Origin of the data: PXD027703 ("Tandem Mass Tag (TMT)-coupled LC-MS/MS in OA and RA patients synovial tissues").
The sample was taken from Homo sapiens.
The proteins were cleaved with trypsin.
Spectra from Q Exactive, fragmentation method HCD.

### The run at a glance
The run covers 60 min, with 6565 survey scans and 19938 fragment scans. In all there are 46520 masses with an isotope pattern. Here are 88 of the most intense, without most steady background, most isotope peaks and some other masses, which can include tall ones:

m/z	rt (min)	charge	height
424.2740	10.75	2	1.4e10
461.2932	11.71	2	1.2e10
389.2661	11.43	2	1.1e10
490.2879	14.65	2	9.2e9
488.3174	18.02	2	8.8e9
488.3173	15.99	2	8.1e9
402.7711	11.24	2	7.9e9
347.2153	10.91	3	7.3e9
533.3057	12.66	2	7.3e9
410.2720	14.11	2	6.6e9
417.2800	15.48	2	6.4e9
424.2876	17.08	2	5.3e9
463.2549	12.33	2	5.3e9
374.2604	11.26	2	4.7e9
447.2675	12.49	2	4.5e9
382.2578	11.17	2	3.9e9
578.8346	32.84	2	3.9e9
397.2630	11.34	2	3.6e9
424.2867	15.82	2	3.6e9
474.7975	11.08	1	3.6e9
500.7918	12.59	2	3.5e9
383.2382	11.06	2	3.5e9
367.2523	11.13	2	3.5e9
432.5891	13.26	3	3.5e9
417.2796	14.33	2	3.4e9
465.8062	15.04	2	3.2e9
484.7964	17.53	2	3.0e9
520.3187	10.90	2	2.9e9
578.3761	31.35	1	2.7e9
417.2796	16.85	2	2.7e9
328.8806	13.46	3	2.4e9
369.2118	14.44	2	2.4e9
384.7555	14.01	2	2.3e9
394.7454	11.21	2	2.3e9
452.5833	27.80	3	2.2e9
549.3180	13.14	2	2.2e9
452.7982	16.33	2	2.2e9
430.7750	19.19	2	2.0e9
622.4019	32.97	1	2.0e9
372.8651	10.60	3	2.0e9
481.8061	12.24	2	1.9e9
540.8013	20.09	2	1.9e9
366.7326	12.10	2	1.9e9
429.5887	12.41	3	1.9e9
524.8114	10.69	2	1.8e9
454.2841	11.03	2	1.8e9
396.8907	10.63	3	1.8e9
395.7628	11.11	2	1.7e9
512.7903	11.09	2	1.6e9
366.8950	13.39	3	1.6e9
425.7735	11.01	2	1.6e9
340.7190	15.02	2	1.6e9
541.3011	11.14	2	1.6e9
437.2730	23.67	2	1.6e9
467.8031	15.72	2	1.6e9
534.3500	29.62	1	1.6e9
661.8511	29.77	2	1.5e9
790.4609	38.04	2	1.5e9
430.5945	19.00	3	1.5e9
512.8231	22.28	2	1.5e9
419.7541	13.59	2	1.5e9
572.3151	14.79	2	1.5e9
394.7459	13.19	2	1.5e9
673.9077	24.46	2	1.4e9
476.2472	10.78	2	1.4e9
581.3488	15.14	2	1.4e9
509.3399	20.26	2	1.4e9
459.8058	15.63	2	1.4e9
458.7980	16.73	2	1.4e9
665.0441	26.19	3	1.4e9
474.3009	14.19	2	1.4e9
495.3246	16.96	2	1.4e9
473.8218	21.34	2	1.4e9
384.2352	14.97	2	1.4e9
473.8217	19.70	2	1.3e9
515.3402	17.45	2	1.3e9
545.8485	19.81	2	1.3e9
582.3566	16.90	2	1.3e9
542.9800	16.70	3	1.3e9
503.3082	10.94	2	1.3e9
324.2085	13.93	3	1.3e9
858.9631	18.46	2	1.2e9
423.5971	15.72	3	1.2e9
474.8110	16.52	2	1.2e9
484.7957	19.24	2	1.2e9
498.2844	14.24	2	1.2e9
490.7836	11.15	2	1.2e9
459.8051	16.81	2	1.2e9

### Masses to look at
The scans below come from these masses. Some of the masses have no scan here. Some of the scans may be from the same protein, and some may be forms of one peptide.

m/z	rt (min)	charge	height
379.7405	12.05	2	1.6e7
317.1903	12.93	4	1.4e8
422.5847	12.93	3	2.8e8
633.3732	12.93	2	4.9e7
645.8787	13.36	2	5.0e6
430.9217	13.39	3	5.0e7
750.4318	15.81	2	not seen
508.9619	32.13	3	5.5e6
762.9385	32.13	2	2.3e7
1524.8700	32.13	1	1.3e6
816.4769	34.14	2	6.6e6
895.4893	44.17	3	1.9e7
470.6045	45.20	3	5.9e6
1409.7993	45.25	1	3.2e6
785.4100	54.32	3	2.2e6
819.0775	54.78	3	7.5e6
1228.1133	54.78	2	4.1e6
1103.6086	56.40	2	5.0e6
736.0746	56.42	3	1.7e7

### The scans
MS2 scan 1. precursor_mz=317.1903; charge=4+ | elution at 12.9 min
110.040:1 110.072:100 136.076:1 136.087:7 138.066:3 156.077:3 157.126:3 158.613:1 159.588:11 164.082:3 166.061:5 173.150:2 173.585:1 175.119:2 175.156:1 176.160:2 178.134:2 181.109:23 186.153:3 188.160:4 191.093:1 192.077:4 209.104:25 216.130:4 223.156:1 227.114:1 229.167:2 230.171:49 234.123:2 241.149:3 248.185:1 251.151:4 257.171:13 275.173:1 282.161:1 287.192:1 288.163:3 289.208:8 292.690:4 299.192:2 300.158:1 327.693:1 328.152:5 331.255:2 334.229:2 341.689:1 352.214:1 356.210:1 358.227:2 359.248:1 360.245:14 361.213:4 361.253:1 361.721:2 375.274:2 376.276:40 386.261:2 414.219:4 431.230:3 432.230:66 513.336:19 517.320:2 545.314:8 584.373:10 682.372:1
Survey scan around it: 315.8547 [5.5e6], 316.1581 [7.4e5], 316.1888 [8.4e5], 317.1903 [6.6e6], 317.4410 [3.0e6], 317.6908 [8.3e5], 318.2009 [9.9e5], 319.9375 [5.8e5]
What each peak is:
110.072: H immonium
181.109: int HA-28
209.104: int HA
223.156: int LH-28
230.171: whole tag
241.149: y(4)^3
251.151: int LH
257.171: y(2)^2
289.208: a(1)
292.690: y(3)^2
341.689: b(4)^2
359.248: y(1)-17
376.276: y(1)
414.219: b(2)-18
432.230: b(2)
513.336: y(2)
517.320: a(3)
545.314: b(3)
584.373: y(3)
682.372: b(4)
Match: (+229.16)-SDLHAHK(+229.16) (confidence 0.98)

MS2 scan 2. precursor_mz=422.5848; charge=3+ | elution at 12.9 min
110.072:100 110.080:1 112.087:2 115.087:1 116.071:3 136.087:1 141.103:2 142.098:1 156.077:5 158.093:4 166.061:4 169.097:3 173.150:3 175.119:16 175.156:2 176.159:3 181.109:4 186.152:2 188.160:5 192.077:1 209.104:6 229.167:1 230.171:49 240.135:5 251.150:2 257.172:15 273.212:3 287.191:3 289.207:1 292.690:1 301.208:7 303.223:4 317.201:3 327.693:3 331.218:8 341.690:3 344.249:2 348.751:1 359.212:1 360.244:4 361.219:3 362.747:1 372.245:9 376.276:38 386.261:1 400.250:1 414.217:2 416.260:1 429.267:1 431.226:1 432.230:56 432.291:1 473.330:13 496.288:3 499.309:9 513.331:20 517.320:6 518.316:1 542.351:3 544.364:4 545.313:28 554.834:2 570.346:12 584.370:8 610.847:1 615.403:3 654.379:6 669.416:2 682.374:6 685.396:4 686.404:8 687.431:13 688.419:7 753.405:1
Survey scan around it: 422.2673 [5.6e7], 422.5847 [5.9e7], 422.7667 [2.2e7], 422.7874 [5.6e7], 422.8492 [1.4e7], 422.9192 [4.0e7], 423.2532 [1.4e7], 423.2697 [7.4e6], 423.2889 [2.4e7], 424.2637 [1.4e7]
Same neutral mass as scan 1, at another charge and at about the same time. Shared peaks include scan 1's b(3), b(4), b(4)^2, y(1), y(2), y(2)^2, y(3) and y(3)^2.
What each peak is:
110.072: H immonium
181.109: int HA-28
209.104: int HA
230.171: whole tag
251.150: int LH
257.172: y(2)^2
289.207: a(1)
292.690: y(3)^2
317.201: b(1)
341.690: b(4)^2
361.219: y(4)^2
376.276: y(1)
414.217: b(2)-18
432.230: b(2)
513.331: y(2)
517.320: a(3)
545.313: b(3)
584.370: y(3)
654.379: a(4)
682.374: b(4)
753.405: b(5)
Match: (+229.16)-SDLHAHK(+229.16) (confidence 0.98)

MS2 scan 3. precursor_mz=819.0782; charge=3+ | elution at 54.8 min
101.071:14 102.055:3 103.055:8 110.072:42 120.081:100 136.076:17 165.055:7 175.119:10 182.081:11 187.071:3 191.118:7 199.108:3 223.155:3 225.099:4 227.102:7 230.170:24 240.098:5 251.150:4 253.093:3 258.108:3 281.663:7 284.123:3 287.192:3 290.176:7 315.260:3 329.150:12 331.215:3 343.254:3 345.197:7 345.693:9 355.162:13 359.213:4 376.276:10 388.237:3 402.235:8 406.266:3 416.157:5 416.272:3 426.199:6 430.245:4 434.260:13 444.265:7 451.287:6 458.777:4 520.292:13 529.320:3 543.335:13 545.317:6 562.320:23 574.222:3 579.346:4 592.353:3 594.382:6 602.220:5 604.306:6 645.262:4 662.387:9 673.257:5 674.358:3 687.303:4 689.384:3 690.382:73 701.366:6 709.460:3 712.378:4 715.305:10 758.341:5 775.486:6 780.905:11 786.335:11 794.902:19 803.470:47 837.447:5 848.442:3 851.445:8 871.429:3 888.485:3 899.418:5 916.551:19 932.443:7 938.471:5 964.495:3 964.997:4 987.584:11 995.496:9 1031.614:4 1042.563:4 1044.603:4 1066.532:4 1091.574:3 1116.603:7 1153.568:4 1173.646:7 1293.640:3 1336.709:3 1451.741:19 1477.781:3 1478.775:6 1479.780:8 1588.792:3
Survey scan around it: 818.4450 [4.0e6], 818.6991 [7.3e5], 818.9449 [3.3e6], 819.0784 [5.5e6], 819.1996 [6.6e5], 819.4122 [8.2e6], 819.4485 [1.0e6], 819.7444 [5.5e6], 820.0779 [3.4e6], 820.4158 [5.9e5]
What each peak is:
101.071: Q immonium
102.055: E immonium
110.072: H immonium
120.081: F immonium
136.076: Y immonium
182.081: y(1)
187.071: int GE
199.108: int PE-28
223.155: int HL-28
225.099: int DH-28
227.102: int PE
230.170: whole tag
240.098: int EQ-18
251.150: int HL
253.093: int DH
258.108: int EQ
287.192: b(1)
329.150: y(2)
355.162: int PEQ
406.266: a(2)
416.157: int YDH
426.199: int PEQA
434.260: b(2)
562.320: b(3)
662.387: a(4)
690.382: b(4)
794.902: b(12)^2
803.470: b(5)
851.445: b(13)^2
916.551: b(6)
964.495: b(15)^2
964.997: b(15)^2 M+1
987.584: b(7)
1044.603: b(8)
1173.646: b(9)
1336.709: b(10)
1451.741: b(11)
1588.792: b(12)
Match: (+229.16)-GFQQILAGEYDHLPEQAFY (confidence 0.99)

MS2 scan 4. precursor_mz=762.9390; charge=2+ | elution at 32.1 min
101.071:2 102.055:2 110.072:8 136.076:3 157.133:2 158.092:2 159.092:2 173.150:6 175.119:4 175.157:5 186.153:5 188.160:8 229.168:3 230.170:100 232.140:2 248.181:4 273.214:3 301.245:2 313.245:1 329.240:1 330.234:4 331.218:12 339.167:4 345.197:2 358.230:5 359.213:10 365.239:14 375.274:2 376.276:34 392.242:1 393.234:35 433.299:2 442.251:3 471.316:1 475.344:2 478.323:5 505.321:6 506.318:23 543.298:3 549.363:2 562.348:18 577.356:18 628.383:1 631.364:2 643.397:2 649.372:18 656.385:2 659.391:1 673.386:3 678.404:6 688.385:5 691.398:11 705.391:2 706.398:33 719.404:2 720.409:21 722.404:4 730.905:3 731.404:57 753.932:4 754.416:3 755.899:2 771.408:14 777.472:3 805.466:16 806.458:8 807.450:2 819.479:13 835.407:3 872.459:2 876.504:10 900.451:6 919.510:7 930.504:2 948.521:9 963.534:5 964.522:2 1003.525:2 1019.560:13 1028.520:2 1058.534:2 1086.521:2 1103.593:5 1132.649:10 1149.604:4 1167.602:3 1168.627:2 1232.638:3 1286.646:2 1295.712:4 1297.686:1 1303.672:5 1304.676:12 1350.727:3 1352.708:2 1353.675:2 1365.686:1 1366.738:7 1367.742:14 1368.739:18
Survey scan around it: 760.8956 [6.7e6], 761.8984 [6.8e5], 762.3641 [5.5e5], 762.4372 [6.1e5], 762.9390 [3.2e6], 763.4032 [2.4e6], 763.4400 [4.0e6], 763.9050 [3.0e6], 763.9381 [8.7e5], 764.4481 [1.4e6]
What each peak is:
102.055: E immonium
136.076: Y immonium
230.170: whole tag
365.239: a(1)
376.276: y(1)
393.234: b(1)
478.323: a(2)
505.321: y(2)
506.318: b(2)
549.363: a(3)
577.356: b(3)
631.364: y(4)-18
649.372: y(4)
678.404: a(4)
688.385: b(4)-18
706.398: b(4)
720.409: y(5)
753.932: p-18^2
777.472: a(5)
805.466: b(5)
819.479: y(6)
876.504: b(6)
930.504: y(7)-18
948.521: y(7)
963.534: b(7)
1019.560: y(8)
1132.649: y(9)
1149.604: b(9)
Match: (+229.16)-YLAEVASGEK(+229.16) (confidence 0.99)

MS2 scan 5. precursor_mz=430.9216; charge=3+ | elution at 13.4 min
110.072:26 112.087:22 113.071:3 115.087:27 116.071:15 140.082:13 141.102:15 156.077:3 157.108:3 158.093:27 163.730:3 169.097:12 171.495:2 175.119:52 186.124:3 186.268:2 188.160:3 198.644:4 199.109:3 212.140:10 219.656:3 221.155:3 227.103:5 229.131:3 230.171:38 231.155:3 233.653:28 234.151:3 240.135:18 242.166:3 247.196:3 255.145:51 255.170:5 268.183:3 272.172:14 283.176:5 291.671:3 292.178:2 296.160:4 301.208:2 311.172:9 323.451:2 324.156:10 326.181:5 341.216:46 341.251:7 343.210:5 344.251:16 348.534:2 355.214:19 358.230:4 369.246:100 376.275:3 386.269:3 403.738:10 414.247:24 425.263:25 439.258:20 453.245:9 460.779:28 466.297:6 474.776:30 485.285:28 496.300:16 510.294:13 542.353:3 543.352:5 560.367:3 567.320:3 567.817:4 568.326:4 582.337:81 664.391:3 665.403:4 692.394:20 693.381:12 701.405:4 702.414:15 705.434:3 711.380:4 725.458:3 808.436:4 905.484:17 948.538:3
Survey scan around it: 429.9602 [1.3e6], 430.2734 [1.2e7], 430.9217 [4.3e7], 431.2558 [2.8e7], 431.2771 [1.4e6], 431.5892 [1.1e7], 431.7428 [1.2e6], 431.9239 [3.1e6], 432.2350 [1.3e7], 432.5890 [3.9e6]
What each peak is:
112.087: R-17 immonium
141.102: int PA-28
157.108: y(1)-18
158.093: y(1)-17
169.097: int PA
175.119: y(1)
199.109: int PE-28
227.103: int PE
230.171: whole tag
233.653: b(2)-17^2
240.135: int PAA
242.166: b(2)^2
255.145: y(2)-17
272.172: y(2)
291.671: y(6)^2
311.172: int PAAA
324.156: int PPE
326.181: y(3)-17
343.210: y(3)
355.214: b(4)^2
386.269: b(1)
403.738: b(5)^2
414.247: y(4)
439.258: b(6)^2
453.245: y(9)^2
466.297: b(2)-17
474.776: b(7)^2
485.285: y(5)
510.294: b(8)^2
582.337: y(6)
692.394: b(4)-17
711.380: y(7)
808.436: y(8)
905.484: y(9)
948.538: b(7)
Match: (+229.16)-RPPEPAAAPR (confidence 0.99)

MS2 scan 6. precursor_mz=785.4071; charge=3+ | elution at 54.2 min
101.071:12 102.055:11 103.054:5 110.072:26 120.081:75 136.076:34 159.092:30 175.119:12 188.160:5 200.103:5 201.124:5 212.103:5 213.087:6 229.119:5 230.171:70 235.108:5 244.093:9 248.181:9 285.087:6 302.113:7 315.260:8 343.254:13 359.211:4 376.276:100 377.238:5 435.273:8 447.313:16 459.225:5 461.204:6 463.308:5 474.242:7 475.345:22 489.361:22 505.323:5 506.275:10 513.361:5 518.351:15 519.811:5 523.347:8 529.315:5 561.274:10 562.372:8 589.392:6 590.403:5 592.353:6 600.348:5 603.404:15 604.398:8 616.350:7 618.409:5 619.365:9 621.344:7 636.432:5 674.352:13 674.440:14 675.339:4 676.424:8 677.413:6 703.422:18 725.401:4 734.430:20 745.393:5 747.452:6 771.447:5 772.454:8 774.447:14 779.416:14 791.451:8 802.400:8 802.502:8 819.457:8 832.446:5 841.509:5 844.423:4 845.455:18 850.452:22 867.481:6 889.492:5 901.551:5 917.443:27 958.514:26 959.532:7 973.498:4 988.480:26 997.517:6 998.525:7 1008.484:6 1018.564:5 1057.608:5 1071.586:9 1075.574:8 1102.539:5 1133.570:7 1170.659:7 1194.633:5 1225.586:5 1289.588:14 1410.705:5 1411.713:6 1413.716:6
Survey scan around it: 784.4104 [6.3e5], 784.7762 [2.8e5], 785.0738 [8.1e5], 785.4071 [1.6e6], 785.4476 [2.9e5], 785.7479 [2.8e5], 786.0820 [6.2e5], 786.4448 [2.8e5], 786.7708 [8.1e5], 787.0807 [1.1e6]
What each peak is:
101.071: Q immonium
102.055: E immonium
136.076: Y immonium
159.092: W immonium
230.171: whole tag
359.211: b(1)
376.276: y(1)
474.242: b(2)
475.345: y(2)
561.274: b(3)
603.404: y(3)
674.352: b(4)
674.440: y(4)
802.502: y(5)
917.443: b(6)
988.480: b(7)
1289.588: b(9)
Match: (+229.16)-EDSLQDAWDYVQAQVK(+229.16) with an M+1 precursor (confidence 0.99)

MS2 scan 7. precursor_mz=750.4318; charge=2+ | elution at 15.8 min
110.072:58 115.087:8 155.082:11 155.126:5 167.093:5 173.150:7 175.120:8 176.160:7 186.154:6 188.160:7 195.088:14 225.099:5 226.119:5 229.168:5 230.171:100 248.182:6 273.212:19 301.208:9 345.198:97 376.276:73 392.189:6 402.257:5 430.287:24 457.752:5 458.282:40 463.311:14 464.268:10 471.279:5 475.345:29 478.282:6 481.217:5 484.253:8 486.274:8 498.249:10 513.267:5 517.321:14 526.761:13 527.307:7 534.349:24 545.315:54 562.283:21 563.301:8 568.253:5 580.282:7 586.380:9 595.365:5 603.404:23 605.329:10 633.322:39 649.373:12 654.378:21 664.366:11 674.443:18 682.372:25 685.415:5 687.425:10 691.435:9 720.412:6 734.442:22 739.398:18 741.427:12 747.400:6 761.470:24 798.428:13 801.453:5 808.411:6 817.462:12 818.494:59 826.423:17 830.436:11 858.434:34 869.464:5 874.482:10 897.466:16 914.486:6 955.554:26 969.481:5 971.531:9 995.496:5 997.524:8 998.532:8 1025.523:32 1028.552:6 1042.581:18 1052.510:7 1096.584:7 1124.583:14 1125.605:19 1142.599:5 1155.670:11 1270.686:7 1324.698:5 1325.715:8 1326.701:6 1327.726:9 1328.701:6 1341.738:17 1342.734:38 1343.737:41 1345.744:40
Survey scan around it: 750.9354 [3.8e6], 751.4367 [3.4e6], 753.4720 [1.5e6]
What each peak is:
110.072: H immonium
167.093: int HG-28
195.088: int HG
225.099: int SH
230.171: whole tag
345.198: b(1)
376.276: y(1)
430.287: a(2)
458.282: b(2)
475.345: y(2)
478.282: y(7)^2
513.267: b(8)^2
517.321: a(3)
527.307: b(3)-18
545.315: b(3)
586.380: y(3)-17
603.404: y(3)
654.378: a(4)
664.366: b(4)-18
674.443: y(4)
682.372: b(4)
739.398: b(5)
741.427: p-18^2
761.470: y(5)
798.428: a(6)
808.411: b(6)-18
818.494: y(6)
826.423: b(6)
869.464: a(7)
897.466: b(7)
955.554: y(7)
997.524: a(8)
998.532: a(8) M+1
1025.523: b(8)
1042.581: y(8)
1124.583: b(9)
1155.670: y(9)
Match: (+229.16)-DLSHGSAQVK(+229.16) (confidence 0.99)

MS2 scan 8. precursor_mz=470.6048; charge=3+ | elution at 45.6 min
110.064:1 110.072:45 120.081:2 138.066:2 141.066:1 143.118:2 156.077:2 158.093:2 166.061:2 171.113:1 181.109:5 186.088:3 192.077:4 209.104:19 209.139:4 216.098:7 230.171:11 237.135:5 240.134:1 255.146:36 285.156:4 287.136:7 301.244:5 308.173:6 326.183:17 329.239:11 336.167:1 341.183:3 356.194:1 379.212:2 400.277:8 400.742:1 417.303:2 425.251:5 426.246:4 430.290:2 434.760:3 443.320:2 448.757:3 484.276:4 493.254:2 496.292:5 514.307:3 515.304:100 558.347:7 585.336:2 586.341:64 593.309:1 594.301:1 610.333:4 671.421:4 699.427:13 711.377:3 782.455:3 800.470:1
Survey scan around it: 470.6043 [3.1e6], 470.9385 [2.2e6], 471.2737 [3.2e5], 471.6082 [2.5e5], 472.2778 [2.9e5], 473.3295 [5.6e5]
What each peak is:
110.072: H immonium
143.118: int AV-28
158.093: int NA-28
171.113: int AV
181.109: int AH-28
186.088: int NA
209.104: int AH
216.098: int TN
230.171: whole tag
237.135: y(2)-18
255.146: y(2)
285.156: int NAV
287.136: int TNA
301.244: a(1)
308.173: y(3)-18
326.183: y(3)
329.239: b(1)
356.194: y(7)^2
379.212: int AVAH
400.277: b(2)
425.251: y(4)
496.292: y(5)
515.304: b(3)
558.347: a(4)
586.341: b(4)
593.309: y(6)-17
610.333: y(6)
699.427: b(5)
711.377: y(7)
782.455: b(6)-18
800.470: b(6)
Match: (+229.16)-VADALTNAVAHV (confidence 0.99)

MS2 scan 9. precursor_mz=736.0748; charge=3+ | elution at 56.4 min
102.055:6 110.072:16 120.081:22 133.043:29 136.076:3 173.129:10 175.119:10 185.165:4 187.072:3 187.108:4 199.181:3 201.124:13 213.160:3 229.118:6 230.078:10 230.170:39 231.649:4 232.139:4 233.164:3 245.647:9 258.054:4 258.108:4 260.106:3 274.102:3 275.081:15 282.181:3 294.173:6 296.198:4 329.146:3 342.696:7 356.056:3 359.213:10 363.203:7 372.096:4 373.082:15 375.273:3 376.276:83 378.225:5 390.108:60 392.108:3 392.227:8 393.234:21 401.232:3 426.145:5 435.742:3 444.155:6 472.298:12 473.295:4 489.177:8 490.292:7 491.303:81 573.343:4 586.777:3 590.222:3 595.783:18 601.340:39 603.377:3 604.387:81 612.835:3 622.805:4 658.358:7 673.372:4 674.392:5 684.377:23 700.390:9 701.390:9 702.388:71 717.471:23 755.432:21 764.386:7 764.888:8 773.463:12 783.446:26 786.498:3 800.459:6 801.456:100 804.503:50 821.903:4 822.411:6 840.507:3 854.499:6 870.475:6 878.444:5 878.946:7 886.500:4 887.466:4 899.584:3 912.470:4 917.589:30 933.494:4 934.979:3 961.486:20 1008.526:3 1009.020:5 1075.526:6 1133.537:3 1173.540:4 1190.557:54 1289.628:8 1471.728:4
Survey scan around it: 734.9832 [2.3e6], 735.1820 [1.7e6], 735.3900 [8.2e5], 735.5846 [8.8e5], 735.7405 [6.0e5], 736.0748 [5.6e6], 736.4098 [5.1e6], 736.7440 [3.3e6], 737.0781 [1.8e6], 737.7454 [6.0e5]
What each peak is:
102.055: E immonium
133.043: C(cam) immonium
173.129: int TV-28
185.165: int VL-28
201.124: int TV
213.160: int VL
229.118: int LD
230.078: int ND
230.170: whole tag
260.106: int VC(+57.02)
275.081: int C(+57.02)N
329.146: int NDV
359.213: b(1)
376.276: y(1)
390.108: int C(+57.02)ND
472.298: b(2)
473.295: y(2)-18
489.177: int VC(+57.02)ND
491.303: y(2)
573.343: a(3)
601.340: b(3)
604.387: y(3)
674.392: a(4)
684.377: b(4)-18
702.388: b(4)
717.471: y(4)
773.463: a(5)
783.446: b(5)-18
786.498: y(5)-18
801.456: b(5)
804.503: y(5)
899.584: y(6)-18
917.589: y(6)
933.494: a(6)
961.486: b(6)
1075.526: b(7)
1173.540: b(8)-17
1190.557: b(8)
1289.628: b(9)
1471.728: b(11)-18
Match: (+229.16)-ELETVC(+57.02)NDVLSLLDK(+229.16) (confidence 0.99)

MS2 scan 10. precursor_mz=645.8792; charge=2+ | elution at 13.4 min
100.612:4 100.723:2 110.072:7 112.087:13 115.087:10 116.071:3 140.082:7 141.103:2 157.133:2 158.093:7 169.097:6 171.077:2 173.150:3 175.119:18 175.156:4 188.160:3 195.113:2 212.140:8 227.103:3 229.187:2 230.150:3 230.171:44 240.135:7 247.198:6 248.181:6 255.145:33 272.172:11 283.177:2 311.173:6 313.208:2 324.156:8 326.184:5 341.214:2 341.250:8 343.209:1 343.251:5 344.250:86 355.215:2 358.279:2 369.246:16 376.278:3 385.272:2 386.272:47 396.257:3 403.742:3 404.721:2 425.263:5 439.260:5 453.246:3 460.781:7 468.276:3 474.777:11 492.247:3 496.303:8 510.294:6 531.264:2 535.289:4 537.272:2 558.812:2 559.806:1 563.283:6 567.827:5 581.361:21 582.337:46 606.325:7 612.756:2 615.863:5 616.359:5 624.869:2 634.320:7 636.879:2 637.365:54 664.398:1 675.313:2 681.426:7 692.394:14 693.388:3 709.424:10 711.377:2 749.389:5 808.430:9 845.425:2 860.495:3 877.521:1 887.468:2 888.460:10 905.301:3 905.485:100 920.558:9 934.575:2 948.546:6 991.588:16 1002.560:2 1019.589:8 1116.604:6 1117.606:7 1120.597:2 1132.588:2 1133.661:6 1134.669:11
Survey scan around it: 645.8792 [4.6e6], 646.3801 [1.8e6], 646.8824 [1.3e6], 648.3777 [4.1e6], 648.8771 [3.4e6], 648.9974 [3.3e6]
Same neutral mass as scan 5, at another charge and at about the same time. The peaks in common include scan 5's y(1), y(2), y(3), y(6), y(7), y(8), y(9) and y(9)^2.
What each peak is:
112.087: R-17 immonium
141.103: int PA-28
158.093: y(1)-17
169.097: int PA
175.119: y(1)
195.113: int PP
227.103: int PE
230.171: whole tag
240.135: int PAA
255.145: y(2)-17
272.172: y(2)
311.173: int PAAA
324.156: int PPE
326.184: y(3)-17
343.209: y(3)
358.279: a(1)
386.272: b(1)
403.742: b(5)^2
404.721: y(8)^2
439.260: b(6)^2
453.246: y(9)^2
474.777: b(7)^2
492.247: int PPEPA
510.294: b(8)^2
563.283: int PPEPAA
582.337: y(6)
636.879: p-18^2
637.365: p-17^2
681.426: a(4)
692.394: b(4)-17
709.424: b(4)
711.377: y(7)
808.430: y(8)
877.521: b(6)
887.468: y(9)-18
888.460: y(9)-17
905.485: y(9)
920.558: a(7)
948.546: b(7)
991.588: a(8)
1002.560: b(8)-17
1019.589: b(8)
Match: (+229.16)-RPPEPAAAPR (confidence 0.99)

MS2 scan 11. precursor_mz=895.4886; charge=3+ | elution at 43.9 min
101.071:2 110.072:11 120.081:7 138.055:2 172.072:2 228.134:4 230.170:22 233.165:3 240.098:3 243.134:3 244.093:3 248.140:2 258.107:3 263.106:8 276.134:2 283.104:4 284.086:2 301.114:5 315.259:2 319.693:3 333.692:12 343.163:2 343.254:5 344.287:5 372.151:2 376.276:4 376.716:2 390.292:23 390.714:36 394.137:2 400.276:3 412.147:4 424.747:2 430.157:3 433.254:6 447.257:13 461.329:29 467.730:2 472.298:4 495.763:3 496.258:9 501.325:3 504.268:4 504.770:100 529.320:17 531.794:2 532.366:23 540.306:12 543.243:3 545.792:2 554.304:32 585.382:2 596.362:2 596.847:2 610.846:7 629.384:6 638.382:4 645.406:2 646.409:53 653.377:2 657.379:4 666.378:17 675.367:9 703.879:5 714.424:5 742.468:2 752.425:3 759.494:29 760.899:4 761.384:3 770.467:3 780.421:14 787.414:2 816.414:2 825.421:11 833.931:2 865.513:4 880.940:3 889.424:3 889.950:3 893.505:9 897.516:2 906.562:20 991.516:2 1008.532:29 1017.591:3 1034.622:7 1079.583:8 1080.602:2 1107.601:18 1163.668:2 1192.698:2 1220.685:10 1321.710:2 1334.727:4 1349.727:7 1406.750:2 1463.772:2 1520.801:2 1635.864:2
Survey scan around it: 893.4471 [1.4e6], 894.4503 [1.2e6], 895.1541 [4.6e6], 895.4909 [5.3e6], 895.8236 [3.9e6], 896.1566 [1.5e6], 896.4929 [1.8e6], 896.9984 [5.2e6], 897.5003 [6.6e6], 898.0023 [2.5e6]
What each peak is:
101.071: Q immonium
110.072: H immonium
120.081: F immonium
230.170: whole tag
315.259: a(1)
333.692: b(4)^2
343.254: b(1)
376.276: y(1)
390.714: b(5)^2
400.276: b(2)
447.257: b(6)^2
501.325: a(3)
529.320: b(3)
638.382: a(4)
666.378: b(4)
752.425: a(5)
780.421: b(5)
865.513: a(6)
893.505: b(6)
Match: (+229.16)-LGEHNIEVLEGNEQFINAAK(+229.16) with an M+1 precursor (confidence 0.20); else (+229.16)-LESIGQRIAC(+57.02)YQ(+0.98)EFAAQLK(+229.16) (confidence 0.20); else (+229.16)-LESIGQ(+0.98)RIAC(+57.02)YQEFAAQLK(+229.16) (confidence 0.15)

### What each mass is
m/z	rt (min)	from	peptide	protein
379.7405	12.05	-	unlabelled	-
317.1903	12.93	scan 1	(+229.16)-SDLHAHK(+229.16)	HBA1 (or a close relative)
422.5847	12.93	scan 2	(+229.16)-SDLHAHK(+229.16)	HBA1 (or a close relative)
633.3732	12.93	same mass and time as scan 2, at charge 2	(+229.16)-SDLHAHK(+229.16)	HBA1 (or a close relative)
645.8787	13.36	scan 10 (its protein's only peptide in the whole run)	(+229.16)-RPPEPAAAPR	FBLN2 (rests on one peptide)
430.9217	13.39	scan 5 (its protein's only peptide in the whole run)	(+229.16)-RPPEPAAAPR	FBLN2 (rests on one peptide)
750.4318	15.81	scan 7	(+229.16)-DLSHGSAQVK(+229.16)	HBA1 (or a close relative)
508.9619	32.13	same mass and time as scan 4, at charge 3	(+229.16)-YLAEVASGEK(+229.16)	YWHAH
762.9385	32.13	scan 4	(+229.16)-YLAEVASGEK(+229.16)	YWHAH
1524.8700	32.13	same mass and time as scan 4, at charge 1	(+229.16)-YLAEVASGEK(+229.16)	YWHAH
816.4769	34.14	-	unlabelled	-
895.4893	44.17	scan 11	(+229.16)-LGEHNIEVLEGNEQFINAAK(+229.16) with an M+1 precursor (only a guess)	-
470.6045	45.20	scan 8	(+229.16)-VADALTNAVAHV	HBA1 (or a close relative)
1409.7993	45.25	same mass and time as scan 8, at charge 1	(+229.16)-VADALTNAVAHV	HBA1 (or a close relative)
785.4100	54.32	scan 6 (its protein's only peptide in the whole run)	(+229.16)-EDSLQDAWDYVQAQVK(+229.16) with an M+1 precursor	CD82 (rests on one peptide)
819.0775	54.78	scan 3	(+229.16)-GFQQILAGEYDHLPEQAFY	ATP5F1B
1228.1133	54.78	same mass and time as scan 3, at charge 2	(+229.16)-GFQQILAGEYDHLPEQAFY	ATP5F1B
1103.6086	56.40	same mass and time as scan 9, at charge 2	(+229.16)-ELETVC(+57.02)NDVLSLLDK(+229.16)	YWHAH
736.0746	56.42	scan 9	(+229.16)-ELETVC(+57.02)NDVLSLLDK(+229.16)	YWHAH

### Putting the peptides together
- Scans 1, 2, 7 and 8: 3 peptides of Hemoglobin subunit alpha (HBA1, P69905). These scans cover residues 48-57, 63-74 and 85-91 of its 142 residues.
- Scans 4 and 9: 2 peptides of 14-3-3 protein eta (YWHAH, Q04917). These scans cover residues 92-106 and 133-142 of its 246 residues.